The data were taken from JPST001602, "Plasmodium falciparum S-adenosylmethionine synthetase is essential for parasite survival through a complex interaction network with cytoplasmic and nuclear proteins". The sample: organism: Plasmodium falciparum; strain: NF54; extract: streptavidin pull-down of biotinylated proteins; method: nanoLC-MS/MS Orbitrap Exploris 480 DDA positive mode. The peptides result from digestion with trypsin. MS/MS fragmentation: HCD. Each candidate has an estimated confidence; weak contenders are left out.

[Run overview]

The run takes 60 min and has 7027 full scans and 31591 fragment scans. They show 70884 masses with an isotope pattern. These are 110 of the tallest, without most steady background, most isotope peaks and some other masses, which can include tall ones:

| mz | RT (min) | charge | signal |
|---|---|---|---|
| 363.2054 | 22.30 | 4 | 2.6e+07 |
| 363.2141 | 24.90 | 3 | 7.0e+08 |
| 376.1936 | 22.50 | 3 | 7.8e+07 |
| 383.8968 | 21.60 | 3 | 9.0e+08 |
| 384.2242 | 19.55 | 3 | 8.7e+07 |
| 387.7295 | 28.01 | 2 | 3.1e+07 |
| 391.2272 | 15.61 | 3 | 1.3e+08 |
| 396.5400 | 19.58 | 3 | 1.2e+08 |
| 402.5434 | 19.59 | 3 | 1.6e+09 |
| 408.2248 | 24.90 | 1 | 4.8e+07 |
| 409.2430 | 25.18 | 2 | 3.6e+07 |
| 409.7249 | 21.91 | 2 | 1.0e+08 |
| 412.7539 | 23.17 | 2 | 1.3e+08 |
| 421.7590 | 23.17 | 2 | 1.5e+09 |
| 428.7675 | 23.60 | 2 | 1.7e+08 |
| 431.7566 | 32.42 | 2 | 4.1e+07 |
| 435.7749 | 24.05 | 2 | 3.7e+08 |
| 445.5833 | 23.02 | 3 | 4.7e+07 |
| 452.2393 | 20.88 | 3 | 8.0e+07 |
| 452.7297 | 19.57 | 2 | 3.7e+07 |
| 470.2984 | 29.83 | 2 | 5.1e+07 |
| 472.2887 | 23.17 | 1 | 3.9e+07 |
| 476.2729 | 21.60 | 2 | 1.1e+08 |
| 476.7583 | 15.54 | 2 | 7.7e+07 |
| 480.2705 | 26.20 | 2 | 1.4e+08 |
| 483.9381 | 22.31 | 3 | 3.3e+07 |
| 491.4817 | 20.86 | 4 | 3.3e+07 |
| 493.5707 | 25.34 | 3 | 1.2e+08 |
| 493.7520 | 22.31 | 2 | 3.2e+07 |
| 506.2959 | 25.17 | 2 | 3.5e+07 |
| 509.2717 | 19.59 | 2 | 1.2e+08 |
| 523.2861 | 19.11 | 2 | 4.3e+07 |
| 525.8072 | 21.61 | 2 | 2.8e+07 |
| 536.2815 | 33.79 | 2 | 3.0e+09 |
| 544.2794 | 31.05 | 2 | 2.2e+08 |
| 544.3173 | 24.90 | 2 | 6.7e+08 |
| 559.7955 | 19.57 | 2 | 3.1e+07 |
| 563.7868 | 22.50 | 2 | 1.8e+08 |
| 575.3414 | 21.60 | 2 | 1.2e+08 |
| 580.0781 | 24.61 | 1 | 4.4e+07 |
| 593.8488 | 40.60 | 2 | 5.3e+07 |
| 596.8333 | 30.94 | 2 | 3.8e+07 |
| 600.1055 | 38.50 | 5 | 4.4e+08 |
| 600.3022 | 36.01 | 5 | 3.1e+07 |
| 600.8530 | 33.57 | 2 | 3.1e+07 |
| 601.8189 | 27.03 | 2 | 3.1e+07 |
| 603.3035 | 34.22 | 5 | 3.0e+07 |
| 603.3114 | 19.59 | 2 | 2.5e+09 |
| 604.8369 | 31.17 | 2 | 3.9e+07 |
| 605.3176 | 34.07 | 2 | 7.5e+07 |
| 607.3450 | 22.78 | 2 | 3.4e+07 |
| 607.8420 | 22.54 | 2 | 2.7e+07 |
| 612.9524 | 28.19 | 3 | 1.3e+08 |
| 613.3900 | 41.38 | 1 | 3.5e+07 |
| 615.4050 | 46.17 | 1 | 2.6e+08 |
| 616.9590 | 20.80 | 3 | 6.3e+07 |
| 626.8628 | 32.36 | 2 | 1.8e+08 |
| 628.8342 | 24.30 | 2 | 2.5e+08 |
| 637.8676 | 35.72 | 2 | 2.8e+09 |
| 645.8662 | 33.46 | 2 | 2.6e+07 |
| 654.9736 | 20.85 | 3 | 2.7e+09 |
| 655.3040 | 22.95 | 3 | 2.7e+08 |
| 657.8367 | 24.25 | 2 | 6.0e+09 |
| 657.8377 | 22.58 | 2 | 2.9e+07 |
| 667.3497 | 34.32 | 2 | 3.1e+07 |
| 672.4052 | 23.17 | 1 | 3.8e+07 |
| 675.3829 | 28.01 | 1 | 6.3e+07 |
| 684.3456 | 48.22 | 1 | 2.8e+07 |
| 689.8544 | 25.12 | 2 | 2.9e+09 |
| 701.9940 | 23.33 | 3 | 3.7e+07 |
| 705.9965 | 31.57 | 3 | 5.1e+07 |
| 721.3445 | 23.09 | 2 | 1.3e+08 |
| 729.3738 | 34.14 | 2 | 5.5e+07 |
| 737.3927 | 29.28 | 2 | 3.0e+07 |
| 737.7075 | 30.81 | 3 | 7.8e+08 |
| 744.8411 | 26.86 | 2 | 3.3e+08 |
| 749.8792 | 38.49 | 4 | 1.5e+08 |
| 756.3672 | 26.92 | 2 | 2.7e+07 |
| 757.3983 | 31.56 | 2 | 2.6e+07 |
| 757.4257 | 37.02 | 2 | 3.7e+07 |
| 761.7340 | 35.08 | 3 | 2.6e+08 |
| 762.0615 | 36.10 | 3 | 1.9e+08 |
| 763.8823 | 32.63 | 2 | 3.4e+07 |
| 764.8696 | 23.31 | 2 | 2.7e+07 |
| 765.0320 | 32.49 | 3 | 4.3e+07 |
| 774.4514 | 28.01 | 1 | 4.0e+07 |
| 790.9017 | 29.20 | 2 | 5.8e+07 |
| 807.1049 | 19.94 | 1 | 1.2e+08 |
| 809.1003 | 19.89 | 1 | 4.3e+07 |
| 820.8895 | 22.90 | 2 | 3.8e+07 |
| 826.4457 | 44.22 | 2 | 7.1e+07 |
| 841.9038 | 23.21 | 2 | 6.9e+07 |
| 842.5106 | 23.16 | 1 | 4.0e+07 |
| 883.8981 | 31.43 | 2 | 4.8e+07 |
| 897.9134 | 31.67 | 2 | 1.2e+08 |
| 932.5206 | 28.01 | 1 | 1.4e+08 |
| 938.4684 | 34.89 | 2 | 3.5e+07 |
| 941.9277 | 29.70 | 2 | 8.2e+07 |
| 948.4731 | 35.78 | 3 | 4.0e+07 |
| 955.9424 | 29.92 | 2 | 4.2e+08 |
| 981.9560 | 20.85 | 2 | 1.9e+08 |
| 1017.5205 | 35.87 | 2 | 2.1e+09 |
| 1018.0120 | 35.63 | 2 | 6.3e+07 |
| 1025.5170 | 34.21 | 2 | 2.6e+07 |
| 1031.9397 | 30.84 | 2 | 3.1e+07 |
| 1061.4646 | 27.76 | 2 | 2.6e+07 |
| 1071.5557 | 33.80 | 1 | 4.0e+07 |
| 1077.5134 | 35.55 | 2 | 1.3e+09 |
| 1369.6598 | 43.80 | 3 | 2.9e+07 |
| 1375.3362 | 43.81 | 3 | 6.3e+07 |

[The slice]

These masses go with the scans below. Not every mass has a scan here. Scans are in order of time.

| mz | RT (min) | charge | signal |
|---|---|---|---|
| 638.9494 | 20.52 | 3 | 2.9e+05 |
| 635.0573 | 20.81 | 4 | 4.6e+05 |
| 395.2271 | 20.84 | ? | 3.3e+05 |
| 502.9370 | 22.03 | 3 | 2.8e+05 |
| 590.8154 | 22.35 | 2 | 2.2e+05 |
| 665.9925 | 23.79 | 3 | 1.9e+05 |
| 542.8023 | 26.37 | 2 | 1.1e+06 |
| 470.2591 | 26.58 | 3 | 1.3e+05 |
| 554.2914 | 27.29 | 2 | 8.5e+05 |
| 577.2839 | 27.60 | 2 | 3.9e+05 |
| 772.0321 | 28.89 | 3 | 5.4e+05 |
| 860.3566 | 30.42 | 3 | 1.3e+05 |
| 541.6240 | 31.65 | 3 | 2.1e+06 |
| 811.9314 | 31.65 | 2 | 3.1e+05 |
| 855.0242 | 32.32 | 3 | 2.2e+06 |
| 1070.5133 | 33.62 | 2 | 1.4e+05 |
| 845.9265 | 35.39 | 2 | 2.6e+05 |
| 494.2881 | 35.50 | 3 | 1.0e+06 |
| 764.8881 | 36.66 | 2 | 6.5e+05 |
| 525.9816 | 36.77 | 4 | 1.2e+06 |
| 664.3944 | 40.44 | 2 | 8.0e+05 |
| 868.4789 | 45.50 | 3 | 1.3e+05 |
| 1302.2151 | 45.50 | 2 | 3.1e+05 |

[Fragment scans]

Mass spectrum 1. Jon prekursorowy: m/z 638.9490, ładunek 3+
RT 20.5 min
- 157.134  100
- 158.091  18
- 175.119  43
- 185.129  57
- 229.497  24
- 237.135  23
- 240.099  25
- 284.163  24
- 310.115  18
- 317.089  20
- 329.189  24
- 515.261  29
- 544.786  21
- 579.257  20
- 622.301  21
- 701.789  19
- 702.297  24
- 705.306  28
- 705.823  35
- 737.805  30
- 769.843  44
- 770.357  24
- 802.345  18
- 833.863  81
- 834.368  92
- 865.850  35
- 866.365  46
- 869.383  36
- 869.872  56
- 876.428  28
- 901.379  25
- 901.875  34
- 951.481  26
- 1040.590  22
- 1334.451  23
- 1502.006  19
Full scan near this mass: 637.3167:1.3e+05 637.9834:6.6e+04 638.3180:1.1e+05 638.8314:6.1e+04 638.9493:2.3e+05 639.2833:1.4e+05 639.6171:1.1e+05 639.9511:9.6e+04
Candidates, best first:
- LAEQAERYDEMADAM(ox)R (0.65)
- LAEQAERYDEM(ox)ADAMR (0.25)
Assigned peaks, taking the likeliest candidate: a(2) = 157.134 | y(1)-NH3 = 158.091 | y(1) = 175.119 | b(2) = 185.129 | y(5)-CH4SO = 515.261 | y(5) = 579.257 | y(11)(2+) = 701.789 | y(11)(2+) isotope = 702.297 | y(14)-CH4SO(2+) = 833.863 | y(14)-CH4SO(2+) isotope = 834.368 | y(14)(2+) = 865.850 | y(15)-CH4SO(2+) = 869.383 | y(15)(2+) = 901.379 | y(15)(2+) isotope = 901.875

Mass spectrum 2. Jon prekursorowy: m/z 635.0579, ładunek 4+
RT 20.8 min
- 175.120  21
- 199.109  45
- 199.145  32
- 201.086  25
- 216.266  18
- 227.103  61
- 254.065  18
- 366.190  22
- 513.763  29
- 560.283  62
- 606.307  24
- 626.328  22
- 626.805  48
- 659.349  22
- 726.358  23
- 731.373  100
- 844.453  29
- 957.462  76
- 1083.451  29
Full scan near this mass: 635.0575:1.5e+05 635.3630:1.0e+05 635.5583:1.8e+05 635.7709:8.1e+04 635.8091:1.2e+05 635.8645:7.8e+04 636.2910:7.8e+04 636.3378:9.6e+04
Candidates, best first:
- AEVKKEDEPPEQAEPEPTEAWK (0.90)
Assigned peaks: int PT = 199.109 | b(2) = 201.086 | int EP = 227.103 | y(6)(2+) = 366.190 | b(9)(2+) = 513.763 | b(11)(2+) = 626.805 | b(13)(2+) = 726.358 | y(6) = 731.373 | y(8) = 957.462

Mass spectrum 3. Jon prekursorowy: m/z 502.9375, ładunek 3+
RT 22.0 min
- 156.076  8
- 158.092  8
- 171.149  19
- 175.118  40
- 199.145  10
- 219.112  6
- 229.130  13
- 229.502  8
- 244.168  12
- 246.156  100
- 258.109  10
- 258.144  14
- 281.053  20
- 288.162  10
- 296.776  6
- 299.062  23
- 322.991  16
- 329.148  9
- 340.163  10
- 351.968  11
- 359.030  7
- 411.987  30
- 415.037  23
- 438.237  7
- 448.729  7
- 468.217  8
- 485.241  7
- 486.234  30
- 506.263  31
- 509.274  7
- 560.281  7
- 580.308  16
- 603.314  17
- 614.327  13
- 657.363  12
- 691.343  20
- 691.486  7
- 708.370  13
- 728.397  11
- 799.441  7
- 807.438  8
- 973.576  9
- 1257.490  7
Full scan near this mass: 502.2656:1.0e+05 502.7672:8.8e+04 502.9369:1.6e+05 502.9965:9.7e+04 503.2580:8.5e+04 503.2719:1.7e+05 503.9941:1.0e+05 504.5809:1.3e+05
Candidates, best first:
- KEFTPPVQAAYQK (0.99)
Assigned peaks: b(2) = 258.144 | y(3) = 438.237 | b(4) = 506.263 | y(4) = 509.274 | y(5) = 580.308 | b(5) = 603.314 | y(6)-NH3 = 691.343 | y(6) = 708.370 | b(7) = 799.441 | y(7) = 807.438

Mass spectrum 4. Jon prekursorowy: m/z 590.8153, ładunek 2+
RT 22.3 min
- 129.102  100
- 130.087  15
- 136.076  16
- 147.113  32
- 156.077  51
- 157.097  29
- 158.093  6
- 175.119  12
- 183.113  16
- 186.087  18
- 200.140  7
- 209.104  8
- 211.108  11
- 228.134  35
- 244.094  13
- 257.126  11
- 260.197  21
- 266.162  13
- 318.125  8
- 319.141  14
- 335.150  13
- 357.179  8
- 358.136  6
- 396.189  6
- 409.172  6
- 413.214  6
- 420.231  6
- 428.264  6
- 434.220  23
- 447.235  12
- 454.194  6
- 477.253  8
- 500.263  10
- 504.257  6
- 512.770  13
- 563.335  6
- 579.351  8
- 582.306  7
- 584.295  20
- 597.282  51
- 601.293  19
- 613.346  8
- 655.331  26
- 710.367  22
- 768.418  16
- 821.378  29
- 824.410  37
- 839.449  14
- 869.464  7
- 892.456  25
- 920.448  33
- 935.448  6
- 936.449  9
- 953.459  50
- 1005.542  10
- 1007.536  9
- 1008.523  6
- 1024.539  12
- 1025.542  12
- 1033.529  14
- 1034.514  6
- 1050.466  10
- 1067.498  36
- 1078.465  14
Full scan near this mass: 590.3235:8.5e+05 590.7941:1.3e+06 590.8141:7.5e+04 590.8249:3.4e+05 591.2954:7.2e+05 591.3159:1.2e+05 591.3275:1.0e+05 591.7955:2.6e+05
Candidates, best first: no confident match
A peptide near this m/z would explain some peaks: INENLYVC(cam)R (2+, m/z 590.79): y(1) = 175.119 | b(2) = 228.134 | y(2) = 335.150 | b(3) = 357.179 | y(3) = 434.220 | y(4) = 597.282 | y(5) = 710.367 | y(6) = 824.410 | y(8) = 1067.498

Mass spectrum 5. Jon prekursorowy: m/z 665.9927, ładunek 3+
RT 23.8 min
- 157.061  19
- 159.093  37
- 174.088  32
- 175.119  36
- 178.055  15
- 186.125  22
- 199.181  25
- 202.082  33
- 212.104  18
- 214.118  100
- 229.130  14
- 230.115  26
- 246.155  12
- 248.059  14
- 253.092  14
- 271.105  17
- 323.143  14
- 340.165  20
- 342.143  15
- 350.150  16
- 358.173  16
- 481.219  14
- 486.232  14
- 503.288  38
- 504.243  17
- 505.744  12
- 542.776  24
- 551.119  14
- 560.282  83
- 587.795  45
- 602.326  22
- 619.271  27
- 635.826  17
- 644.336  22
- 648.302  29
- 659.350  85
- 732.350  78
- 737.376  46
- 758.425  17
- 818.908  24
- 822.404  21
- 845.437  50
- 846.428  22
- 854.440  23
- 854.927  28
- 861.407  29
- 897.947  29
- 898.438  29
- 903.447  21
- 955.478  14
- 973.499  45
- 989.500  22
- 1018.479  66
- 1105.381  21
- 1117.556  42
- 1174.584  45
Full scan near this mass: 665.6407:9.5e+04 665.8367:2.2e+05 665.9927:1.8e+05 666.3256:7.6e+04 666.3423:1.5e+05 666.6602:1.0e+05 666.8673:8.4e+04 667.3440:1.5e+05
Candidates, best first:
- NSSAYWLGQKENDSLQR (0.99)
Assigned peaks: imm W = 159.093 | a(2) = 174.088 | y(1) = 175.119 | b(2) = 202.082 | b(3)-H2O = 271.105 | b(4)-H2O = 342.143 | int YW = 350.150 | y(6)-NH3(2+) = 358.173 | y(10)(2+) = 587.795 | y(11)-NH3(2+) = 635.826 | y(11)(2+) = 644.336 | y(12)(2+) = 737.376 | y(13)(2+) = 818.908 | y(7) = 861.407 | y(15)(2+) = 897.947 | y(8) = 989.500 | y(9) = 1117.556 | y(10) = 1174.584

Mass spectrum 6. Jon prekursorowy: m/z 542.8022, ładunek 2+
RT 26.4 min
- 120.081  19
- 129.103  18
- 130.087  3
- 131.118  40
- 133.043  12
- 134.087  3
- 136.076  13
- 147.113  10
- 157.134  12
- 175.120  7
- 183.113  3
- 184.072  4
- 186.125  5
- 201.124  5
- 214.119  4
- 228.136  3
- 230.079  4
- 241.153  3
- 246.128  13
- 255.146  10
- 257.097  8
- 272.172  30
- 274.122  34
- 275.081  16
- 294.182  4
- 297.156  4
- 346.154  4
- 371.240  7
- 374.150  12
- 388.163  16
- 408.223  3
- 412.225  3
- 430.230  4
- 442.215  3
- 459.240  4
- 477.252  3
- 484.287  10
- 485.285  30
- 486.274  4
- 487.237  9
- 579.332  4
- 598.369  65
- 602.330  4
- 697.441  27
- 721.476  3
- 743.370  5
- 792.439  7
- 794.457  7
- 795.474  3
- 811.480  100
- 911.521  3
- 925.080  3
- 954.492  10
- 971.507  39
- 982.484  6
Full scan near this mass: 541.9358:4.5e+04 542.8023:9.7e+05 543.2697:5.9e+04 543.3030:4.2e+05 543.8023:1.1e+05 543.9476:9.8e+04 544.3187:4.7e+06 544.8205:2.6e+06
Candidates, best first:
- IC(cam)NVLNVPR (0.99)
Assigned peaks: imm C(cam) = 133.043 | y(1) = 175.120 | int NV-CO = 186.125 | int NV = 214.119 | int LN = 228.136 | a(2) = 246.128 | y(2)-NH3 = 255.146 | y(2) = 272.172 | b(2) = 274.122 | int C(cam)N = 275.081 | y(3) = 371.240 | int C(cam)NV = 374.150 | b(3) = 388.163 | a(4) = 459.240 | y(4) = 485.285 | b(4) = 487.237 | y(5) = 598.369 | y(6) = 697.441 | y(7)-NH3 = 794.457 | y(7) = 811.480 | y(8)-NH3 = 954.492 | y(8) = 971.507

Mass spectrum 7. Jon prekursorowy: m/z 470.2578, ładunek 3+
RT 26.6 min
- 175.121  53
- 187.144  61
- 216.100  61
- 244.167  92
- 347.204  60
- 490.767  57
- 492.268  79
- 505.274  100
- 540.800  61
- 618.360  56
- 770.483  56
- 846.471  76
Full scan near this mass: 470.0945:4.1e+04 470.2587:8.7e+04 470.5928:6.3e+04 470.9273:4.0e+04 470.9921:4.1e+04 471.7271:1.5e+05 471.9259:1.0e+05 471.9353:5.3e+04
Candidates, best first:
- NTIPHDLISAATR (0.99)
Assigned peaks: y(1) = 175.121 | b(2) = 216.100 | y(3) = 347.204 | y(9)(2+) = 492.268 | y(5) = 505.274 | y(10)(2+) = 540.800 | y(6) = 618.360 | y(8) = 846.471

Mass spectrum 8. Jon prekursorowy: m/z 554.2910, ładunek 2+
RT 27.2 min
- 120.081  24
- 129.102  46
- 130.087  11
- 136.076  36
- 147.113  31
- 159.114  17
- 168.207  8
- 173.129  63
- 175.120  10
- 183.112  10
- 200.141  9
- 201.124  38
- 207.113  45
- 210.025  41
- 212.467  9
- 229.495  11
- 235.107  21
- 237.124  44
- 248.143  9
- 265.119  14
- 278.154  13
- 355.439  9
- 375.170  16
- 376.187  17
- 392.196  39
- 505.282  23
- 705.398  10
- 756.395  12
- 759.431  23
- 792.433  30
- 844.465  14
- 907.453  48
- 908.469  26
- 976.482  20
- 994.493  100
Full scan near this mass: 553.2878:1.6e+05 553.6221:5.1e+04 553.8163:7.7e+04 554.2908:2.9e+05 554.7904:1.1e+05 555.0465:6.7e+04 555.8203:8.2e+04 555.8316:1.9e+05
Candidates, best first:
- ISDSSLLNMK (0.99)
Assigned peaks: y(1)-H2O = 129.102 | y(1)-NH3 = 130.087 | y(1) = 147.113 | a(2) = 173.129 | b(2)-H2O = 183.112 | b(2) = 201.124 | y(2) = 278.154 | y(3)-NH3 = 375.170 | y(3) = 392.196 | y(4) = 505.282 | y(6) = 705.398 | y(7) = 792.433 | y(8) = 907.453 | y(9)-H2O = 976.482 | y(9) = 994.493

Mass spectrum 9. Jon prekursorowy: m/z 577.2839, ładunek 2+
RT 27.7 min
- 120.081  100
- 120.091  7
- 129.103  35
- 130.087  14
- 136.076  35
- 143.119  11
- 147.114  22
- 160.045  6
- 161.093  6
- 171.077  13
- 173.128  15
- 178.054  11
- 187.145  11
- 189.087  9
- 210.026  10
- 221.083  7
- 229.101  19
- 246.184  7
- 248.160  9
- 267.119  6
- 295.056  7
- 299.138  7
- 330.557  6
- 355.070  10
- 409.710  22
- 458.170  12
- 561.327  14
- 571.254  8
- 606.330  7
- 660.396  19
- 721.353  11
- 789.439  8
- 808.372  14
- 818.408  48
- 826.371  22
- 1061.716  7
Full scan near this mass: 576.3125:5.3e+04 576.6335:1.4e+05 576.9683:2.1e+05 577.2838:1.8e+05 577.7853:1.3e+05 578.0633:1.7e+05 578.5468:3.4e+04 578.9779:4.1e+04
Candidates, best first:
- STFPDMNITK (0.99)
Assigned peaks: imm F = 120.081 | y(1)-H2O = 129.103 | y(1)-NH3 = 130.087 | y(1) = 147.114 | a(2) = 161.093 | b(2)-H2O = 171.077 | b(2) = 189.087 | y(2) = 248.160 | y(7)(2+) = 409.710 | int PDMN = 458.170 | int PDMNI = 571.254 | y(5) = 606.330 | y(6) = 721.353 | y(7) = 818.408

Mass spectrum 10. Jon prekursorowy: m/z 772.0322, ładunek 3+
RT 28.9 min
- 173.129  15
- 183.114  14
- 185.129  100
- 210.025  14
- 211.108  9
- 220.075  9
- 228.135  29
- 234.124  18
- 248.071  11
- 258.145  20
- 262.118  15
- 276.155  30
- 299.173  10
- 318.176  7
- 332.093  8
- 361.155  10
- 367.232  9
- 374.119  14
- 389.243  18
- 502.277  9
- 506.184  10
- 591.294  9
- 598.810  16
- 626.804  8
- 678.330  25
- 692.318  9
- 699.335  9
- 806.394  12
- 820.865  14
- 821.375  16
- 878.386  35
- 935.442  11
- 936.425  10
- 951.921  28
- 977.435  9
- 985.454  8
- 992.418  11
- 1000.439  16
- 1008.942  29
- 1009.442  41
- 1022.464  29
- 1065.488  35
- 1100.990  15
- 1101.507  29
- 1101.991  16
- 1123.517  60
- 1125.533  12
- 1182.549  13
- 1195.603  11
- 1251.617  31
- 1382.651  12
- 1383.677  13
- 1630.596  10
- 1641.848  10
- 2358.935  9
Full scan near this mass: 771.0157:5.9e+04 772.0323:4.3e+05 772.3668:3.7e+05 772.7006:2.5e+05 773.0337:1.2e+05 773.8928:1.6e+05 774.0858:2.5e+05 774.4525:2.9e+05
Candidates, best first:
- IALNFDEEMKTSEQSSDIEK (0.99)
Assigned peaks: b(2) = 185.129 | int LN = 228.135 | int NF-CO = 234.124 | y(2)-H2O = 258.145 | int NF = 262.118 | y(2) = 276.155 | int ALN = 299.173 | int DEE = 374.119 | y(3) = 389.243 | y(5) = 591.294 | y(6) = 678.330 | y(7) = 806.394 | y(14)(2+) = 820.865 | y(15)(2+) = 878.386 | y(8) = 935.442 | y(16)(2+) = 951.921 | y(17)-NH3(2+) = 1000.439 | y(17)(2+) = 1008.942 | y(17)(2+) isotope = 1009.442 | y(9) = 1022.464 | y(18)(2+) = 1065.488 | y(19)(2+) = 1100.990 | y(10) = 1123.517 | y(11) = 1251.617 | y(12) = 1382.651

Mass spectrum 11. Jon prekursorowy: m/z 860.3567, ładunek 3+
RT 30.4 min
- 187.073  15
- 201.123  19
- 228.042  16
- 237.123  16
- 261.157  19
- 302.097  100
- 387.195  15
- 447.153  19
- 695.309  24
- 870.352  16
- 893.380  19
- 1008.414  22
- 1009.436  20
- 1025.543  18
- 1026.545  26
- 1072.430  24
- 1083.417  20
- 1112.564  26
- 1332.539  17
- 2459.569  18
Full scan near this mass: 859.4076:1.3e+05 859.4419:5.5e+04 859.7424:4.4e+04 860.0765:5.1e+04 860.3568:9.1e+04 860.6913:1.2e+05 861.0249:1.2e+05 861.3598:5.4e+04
Candidates, best first:
- ADDLTYFNDESHVDFDQMNM(ox)R (0.35)
- ADDLTYFNDESHVDFDQM(ox)NMR (0.25)
- something unlisted (0.40)
Assigned peaks, taking the likeliest candidate: b(2) = 187.073 | b(3) = 302.097 | y(5) = 695.309 | y(8)-CH4SO = 1008.414 | y(8) = 1072.430

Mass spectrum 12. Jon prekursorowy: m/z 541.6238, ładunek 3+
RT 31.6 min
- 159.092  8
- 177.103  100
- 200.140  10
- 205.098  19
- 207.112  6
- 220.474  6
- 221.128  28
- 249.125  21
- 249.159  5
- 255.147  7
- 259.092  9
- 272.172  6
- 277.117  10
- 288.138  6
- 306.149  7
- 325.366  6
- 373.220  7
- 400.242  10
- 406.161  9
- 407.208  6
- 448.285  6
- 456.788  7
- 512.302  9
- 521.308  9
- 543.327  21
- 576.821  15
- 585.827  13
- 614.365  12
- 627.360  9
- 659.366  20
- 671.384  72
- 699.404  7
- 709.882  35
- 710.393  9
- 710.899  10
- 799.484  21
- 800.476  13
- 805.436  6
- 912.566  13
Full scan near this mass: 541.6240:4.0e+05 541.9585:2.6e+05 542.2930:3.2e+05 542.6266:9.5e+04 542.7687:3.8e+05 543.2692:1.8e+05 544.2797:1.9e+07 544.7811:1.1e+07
Candidates, best first:
- GFTFEELKGAGLTPR (0.99)
Assigned peaks: a(2) = 177.103 | b(2) = 205.098 | int FT-CO = 221.128 | int FT = 249.125 | y(2)-NH3 = 255.147 | int EE = 259.092 | y(2) = 272.172 | b(3)-H2O = 288.138 | b(3) = 306.149 | y(3) = 373.220 | y(8)(2+) = 400.242 | int FEE = 406.161 | y(9)(2+) = 456.788 | y(10)-H2O(2+) = 512.302 | y(10)(2+) = 521.308 | y(5) = 543.327 | y(11)-H2O(2+) = 576.821 | y(11)(2+) = 585.827 | y(6) = 614.365 | y(12)(2+) = 659.366 | y(7) = 671.384 | y(13)(2+) = 709.882 | y(8) = 799.484 | y(9) = 912.566

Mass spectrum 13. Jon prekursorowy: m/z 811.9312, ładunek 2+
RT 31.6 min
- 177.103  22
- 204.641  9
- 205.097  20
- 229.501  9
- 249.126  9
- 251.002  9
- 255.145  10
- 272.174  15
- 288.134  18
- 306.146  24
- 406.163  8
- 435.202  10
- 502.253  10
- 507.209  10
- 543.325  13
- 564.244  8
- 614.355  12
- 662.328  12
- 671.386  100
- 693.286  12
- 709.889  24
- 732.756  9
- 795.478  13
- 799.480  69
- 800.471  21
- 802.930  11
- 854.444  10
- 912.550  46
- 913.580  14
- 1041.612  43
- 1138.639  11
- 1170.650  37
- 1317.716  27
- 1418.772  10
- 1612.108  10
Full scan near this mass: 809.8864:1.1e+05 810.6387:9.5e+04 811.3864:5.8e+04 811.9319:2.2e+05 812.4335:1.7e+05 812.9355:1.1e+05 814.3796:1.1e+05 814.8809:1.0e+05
The same neutral mass as scan 12, at another charge and at about the same time. The peaks in common include that scan's b(3), y(2), y(5), y(6), y(7), y(8), y(9) and y(13)(2+).
Candidates, best first:
- GFTFEELKGAGLTPR (0.99)
Assigned peaks: a(2) = 177.103 | b(2) = 205.097 | int FT = 249.126 | y(2)-NH3 = 255.145 | y(2) = 272.174 | b(3)-H2O = 288.134 | b(3) = 306.146 | int FEE = 406.163 | b(4)-H2O = 435.202 | int TFEE = 507.209 | y(5) = 543.325 | b(5)-H2O = 564.244 | y(6) = 614.355 | y(7) = 671.386 | b(6)-H2O = 693.286 | y(13)(2+) = 709.889 | y(8) = 799.480 | precursor-H2O(2+) = 802.930 | y(9) = 912.550 | y(10) = 1041.612 | y(11) = 1170.650 | y(12) = 1317.716 | y(13) = 1418.772

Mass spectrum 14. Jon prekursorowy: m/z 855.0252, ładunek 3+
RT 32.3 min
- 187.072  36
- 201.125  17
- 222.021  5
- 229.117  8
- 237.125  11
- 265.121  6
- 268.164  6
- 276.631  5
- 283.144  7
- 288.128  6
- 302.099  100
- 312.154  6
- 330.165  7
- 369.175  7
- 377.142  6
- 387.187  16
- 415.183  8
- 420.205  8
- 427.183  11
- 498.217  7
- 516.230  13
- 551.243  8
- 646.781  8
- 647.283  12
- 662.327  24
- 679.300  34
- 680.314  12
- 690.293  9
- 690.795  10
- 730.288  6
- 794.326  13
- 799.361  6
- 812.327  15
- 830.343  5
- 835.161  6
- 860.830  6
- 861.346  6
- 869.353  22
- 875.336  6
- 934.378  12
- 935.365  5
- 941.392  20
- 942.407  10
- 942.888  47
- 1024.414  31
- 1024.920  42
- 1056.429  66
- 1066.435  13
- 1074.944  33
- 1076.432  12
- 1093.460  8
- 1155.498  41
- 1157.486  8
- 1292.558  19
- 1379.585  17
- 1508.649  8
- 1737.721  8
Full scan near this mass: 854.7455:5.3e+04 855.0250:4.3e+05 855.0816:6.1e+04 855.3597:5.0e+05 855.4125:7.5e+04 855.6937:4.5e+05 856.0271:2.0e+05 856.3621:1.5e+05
Candidates, best first:
- ADDLTYFNDESHVDFDQMNMR (0.99)
Assigned peaks: b(2) = 187.072 | int DL-CO = 201.125 | int DL = 229.117 | int TY-CO = 237.125 | int TY = 265.121 | b(3) = 302.099 | int DLT-H2O = 312.154 | int DLT = 330.165 | a(4) = 387.187 | b(4) = 415.183 | y(3) = 420.205 | b(5)-H2O = 498.217 | b(5) = 516.230 | y(4) = 551.243 | y(10)(2+) = 646.781 | y(10)(2+) isotope = 647.283 | b(6) = 679.300 | y(11)(2+) = 690.293 | y(11)(2+) isotope = 690.795 | y(6) = 794.326 | y(13)(2+) = 812.327 | y(14)-NH3(2+) = 860.830 | y(14)(2+) = 869.353 | b(16)-NH3(2+) = 934.378 | y(7) = 941.392 | b(16)(2+) = 942.888 | y(16)(2+) = 1024.414 | y(16)(2+) isotope = 1024.920 | y(8) = 1056.429 | y(17)-NH3(2+) = 1066.435 | y(17)(2+) = 1074.944 | y(9) = 1155.498 | y(10) = 1292.558 | y(11) = 1379.585 | y(12) = 1508.649 | y(14) = 1737.721

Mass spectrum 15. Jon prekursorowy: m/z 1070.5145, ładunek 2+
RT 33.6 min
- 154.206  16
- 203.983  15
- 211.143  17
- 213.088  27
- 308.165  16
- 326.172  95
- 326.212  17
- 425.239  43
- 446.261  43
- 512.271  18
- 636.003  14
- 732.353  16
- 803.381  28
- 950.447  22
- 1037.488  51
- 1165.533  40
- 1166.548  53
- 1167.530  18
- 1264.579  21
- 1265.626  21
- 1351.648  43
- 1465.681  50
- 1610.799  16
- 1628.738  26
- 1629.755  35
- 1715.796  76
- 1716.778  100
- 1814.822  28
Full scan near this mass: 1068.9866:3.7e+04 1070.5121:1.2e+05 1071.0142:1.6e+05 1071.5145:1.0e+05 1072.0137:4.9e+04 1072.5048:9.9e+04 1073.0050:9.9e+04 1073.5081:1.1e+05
Candidates, best first:
- DPIVSYNSVQSFAWNQER (0.99)
Assigned peaks: int PI = 211.143 | b(2) = 213.088 | b(3)-H2O = 308.165 | b(3) = 326.172 | b(4) = 425.239 | b(5) = 512.271 | y(5) = 732.353 | y(6) = 803.381 | y(7) = 950.447 | y(8) = 1037.488 | y(9) = 1165.533 | y(11) = 1351.648 | y(12) = 1465.681 | y(13) = 1628.738 | y(13) isotope = 1629.755 | y(14) = 1715.796 | y(15) = 1814.822

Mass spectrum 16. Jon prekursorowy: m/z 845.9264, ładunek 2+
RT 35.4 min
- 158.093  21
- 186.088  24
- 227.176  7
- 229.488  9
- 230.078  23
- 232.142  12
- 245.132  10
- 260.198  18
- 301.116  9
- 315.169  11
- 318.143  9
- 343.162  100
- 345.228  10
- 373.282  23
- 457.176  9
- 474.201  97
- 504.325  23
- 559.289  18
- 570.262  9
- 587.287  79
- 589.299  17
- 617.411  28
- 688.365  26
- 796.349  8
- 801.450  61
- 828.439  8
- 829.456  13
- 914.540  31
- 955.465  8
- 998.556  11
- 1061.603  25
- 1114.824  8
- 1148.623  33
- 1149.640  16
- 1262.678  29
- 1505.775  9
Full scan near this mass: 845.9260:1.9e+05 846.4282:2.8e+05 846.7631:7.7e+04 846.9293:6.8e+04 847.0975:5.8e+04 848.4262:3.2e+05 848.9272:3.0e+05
Candidates, best first:
- NADQNSFIIVDELGR (0.99)
Assigned peaks: a(2) = 158.093 | b(2) = 186.088 | y(2) = 232.142 | b(3) = 301.116 | y(3) = 345.228 | y(5) = 589.299 | y(6) = 688.365 | y(7) = 801.450 | y(8) = 914.540 | y(9) = 1061.603 | y(10) = 1148.623 | y(11) = 1262.678 | y(13) = 1505.775

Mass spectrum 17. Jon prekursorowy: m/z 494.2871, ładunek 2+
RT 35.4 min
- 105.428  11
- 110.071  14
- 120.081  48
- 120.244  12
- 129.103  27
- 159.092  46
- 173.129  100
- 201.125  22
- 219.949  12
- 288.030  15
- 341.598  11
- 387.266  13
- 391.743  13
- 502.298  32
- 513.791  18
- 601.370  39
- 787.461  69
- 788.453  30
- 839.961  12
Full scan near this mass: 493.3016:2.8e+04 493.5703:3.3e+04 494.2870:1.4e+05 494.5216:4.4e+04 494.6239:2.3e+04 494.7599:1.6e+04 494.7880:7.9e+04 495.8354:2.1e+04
Candidates, best first:
- SIWVDVLR (0.85)
- something unlisted (0.15)
Assigned peaks: imm W = 159.092 | a(2) = 173.129 | b(2) = 201.125 | y(3) = 387.266 | y(4) = 502.298 | y(5) = 601.370 | y(6) = 787.461

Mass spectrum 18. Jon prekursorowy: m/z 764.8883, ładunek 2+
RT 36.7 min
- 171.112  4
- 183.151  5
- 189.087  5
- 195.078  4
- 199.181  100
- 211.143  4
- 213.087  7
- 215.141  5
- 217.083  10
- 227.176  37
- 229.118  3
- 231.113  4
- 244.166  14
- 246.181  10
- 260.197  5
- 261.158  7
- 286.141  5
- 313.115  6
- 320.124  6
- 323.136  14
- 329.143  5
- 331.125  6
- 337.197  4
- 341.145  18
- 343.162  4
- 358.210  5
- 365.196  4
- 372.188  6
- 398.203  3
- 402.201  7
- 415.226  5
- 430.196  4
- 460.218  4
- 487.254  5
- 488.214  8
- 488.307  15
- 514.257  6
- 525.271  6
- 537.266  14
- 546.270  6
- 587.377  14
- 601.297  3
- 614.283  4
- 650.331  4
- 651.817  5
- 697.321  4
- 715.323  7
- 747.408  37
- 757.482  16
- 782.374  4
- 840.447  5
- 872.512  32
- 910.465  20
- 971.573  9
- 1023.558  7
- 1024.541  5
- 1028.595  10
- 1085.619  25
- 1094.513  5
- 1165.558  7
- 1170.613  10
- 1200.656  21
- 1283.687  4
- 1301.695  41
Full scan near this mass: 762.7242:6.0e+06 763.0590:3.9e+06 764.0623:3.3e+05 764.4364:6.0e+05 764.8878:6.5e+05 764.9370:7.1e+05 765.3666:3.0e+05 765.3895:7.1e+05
Candidates, best first:
- ETQFLYPIFENK (0.99)
Assigned peaks: b(2)-H2O = 213.087 | y(2) = 261.158 | b(3)-H2O = 341.145 | y(6)-H2O(2+) = 365.196 | y(3)-H2O = 372.188 | int PIFE = 487.254 | b(4)-H2O = 488.214 | y(4) = 537.266 | b(5)-H2O = 601.297 | y(6) = 747.408 | b(6) = 782.374 | y(7) = 910.465 | y(8) = 1023.558 | y(9) = 1170.613
Further peaks fit a co-eluting peptide: LITDGGVDGIVEIVK (2+, m/z 764.44): b(2) = 227.176 | y(2) = 246.181 | y(4) = 488.307 | y(5) = 587.377 | y(7) = 757.482 | y(8) = 872.512 | y(10) = 1028.595 | y(11) = 1085.619 | y(12) = 1200.656 | y(13) = 1301.695

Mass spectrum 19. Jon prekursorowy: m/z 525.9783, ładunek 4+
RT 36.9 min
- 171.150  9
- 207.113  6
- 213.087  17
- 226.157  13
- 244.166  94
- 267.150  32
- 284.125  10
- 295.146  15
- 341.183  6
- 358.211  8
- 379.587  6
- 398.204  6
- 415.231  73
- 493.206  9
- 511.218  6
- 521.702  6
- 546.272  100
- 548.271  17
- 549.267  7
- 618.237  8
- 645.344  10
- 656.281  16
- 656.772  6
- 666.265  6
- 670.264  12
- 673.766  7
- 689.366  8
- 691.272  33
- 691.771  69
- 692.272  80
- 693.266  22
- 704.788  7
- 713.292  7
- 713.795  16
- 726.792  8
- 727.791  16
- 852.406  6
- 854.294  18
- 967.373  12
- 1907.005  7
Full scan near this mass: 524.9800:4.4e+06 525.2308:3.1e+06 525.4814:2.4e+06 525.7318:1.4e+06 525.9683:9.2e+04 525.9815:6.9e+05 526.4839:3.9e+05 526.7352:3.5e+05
Candidates, best first: none found

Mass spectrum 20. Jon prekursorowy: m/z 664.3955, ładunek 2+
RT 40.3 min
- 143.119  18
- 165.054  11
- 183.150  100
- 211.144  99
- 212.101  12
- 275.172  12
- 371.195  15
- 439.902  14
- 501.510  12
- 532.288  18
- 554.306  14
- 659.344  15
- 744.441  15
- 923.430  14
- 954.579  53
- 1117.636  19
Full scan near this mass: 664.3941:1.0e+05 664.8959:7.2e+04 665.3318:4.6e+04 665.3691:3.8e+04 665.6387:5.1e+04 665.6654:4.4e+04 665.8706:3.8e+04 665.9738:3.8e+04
Candidates, best first:
- PLYPIVLWAQK (0.99)
Assigned peaks: a(2) = 183.150 | b(2) = 211.144 | y(2) = 275.172 | y(4) = 532.288 | y(6) = 744.441 | y(8) = 954.579 | y(9) = 1117.636

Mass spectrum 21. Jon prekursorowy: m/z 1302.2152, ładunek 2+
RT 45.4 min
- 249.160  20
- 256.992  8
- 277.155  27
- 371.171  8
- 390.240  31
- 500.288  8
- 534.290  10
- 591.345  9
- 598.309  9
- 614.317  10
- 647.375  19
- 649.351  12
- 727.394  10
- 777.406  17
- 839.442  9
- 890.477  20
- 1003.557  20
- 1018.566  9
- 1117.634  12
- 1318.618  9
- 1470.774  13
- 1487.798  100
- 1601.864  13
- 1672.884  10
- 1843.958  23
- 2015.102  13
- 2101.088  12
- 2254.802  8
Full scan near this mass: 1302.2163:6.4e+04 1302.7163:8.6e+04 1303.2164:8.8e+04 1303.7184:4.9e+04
Candidates, best first:
- YIILSGLGDALPLC(cam)VQLQSSLQSK (0.99)
Assigned peaks: a(2) = 249.160 | b(2) = 277.155 | b(3) = 390.240 | b(6) = 647.375 | y(6) = 649.351 | y(7) = 777.406 | y(8) = 890.477 | b(10) = 1003.557 | y(9) = 1018.566 | y(10) = 1117.634 | y(13)-NH3 = 1470.774 | y(13) = 1487.798 | y(17) = 1843.958 | y(20) = 2101.088

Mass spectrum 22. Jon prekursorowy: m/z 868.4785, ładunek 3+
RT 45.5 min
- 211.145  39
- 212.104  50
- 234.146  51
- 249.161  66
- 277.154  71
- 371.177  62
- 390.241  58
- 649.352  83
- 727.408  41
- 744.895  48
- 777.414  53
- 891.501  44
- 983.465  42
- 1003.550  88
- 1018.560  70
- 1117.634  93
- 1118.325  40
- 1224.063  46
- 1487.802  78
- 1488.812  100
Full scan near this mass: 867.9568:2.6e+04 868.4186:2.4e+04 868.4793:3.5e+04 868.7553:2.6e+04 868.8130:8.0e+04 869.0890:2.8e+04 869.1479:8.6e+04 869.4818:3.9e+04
The same neutral mass as scan 21, at another charge and at about the same time. Recurring here: scan 21's b(2), b(3), b(10), y(6), y(7), y(9), y(10) and y(13).
Candidates, best first:
- YIILSGLGDALPLC(cam)VQLQSSLQSK (0.90)
Assigned peaks: int LP = 211.145 | y(2) = 234.146 | a(2) = 249.161 | b(2) = 277.154 | int PLC(cam) = 371.177 | b(3) = 390.241 | y(6) = 649.352 | y(7) = 777.414 | b(10) = 1003.550 | y(9) = 1018.560 | y(10) = 1117.634 | y(13) = 1487.802 | y(13) isotope = 1488.812

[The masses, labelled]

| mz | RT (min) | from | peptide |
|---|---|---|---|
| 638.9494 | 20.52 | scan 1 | LAEQAERYDEMADAM(ox)R (site uncertain) |
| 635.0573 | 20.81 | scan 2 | AEVKKEDEPPEQAEPEPTEAWK |
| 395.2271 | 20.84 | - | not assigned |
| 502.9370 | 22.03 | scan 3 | KEFTPPVQAAYQK |
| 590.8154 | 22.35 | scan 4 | not assigned |
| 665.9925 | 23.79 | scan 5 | NSSAYWLGQKENDSLQR |
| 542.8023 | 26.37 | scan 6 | IC(cam)NVLNVPR |
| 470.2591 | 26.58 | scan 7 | NTIPHDLISAATR |
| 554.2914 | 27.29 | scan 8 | ISDSSLLNMK |
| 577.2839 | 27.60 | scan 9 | STFPDMNITK |
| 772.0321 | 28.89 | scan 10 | IALNFDEEMKTSEQSSDIEK |
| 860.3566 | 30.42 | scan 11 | ADDLTYFNDESHVDFDQMNM(ox)R (only a guess) |
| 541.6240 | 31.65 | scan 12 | GFTFEELKGAGLTPR |
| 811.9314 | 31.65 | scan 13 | GFTFEELKGAGLTPR |
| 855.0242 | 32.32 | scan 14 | ADDLTYFNDESHVDFDQMNMR |
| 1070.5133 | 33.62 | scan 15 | DPIVSYNSVQSFAWNQER |
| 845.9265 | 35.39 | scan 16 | NADQNSFIIVDELGR |
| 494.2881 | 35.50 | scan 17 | SIWVDVLR |
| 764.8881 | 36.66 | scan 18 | ETQFLYPIFENK |
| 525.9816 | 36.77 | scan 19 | not assigned |
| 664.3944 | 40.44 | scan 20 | PLYPIVLWAQK |
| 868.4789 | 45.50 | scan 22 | YIILSGLGDALPLC(cam)VQLQSSLQSK |
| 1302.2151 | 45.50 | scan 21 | YIILSGLGDALPLC(cam)VQLQSSLQSK |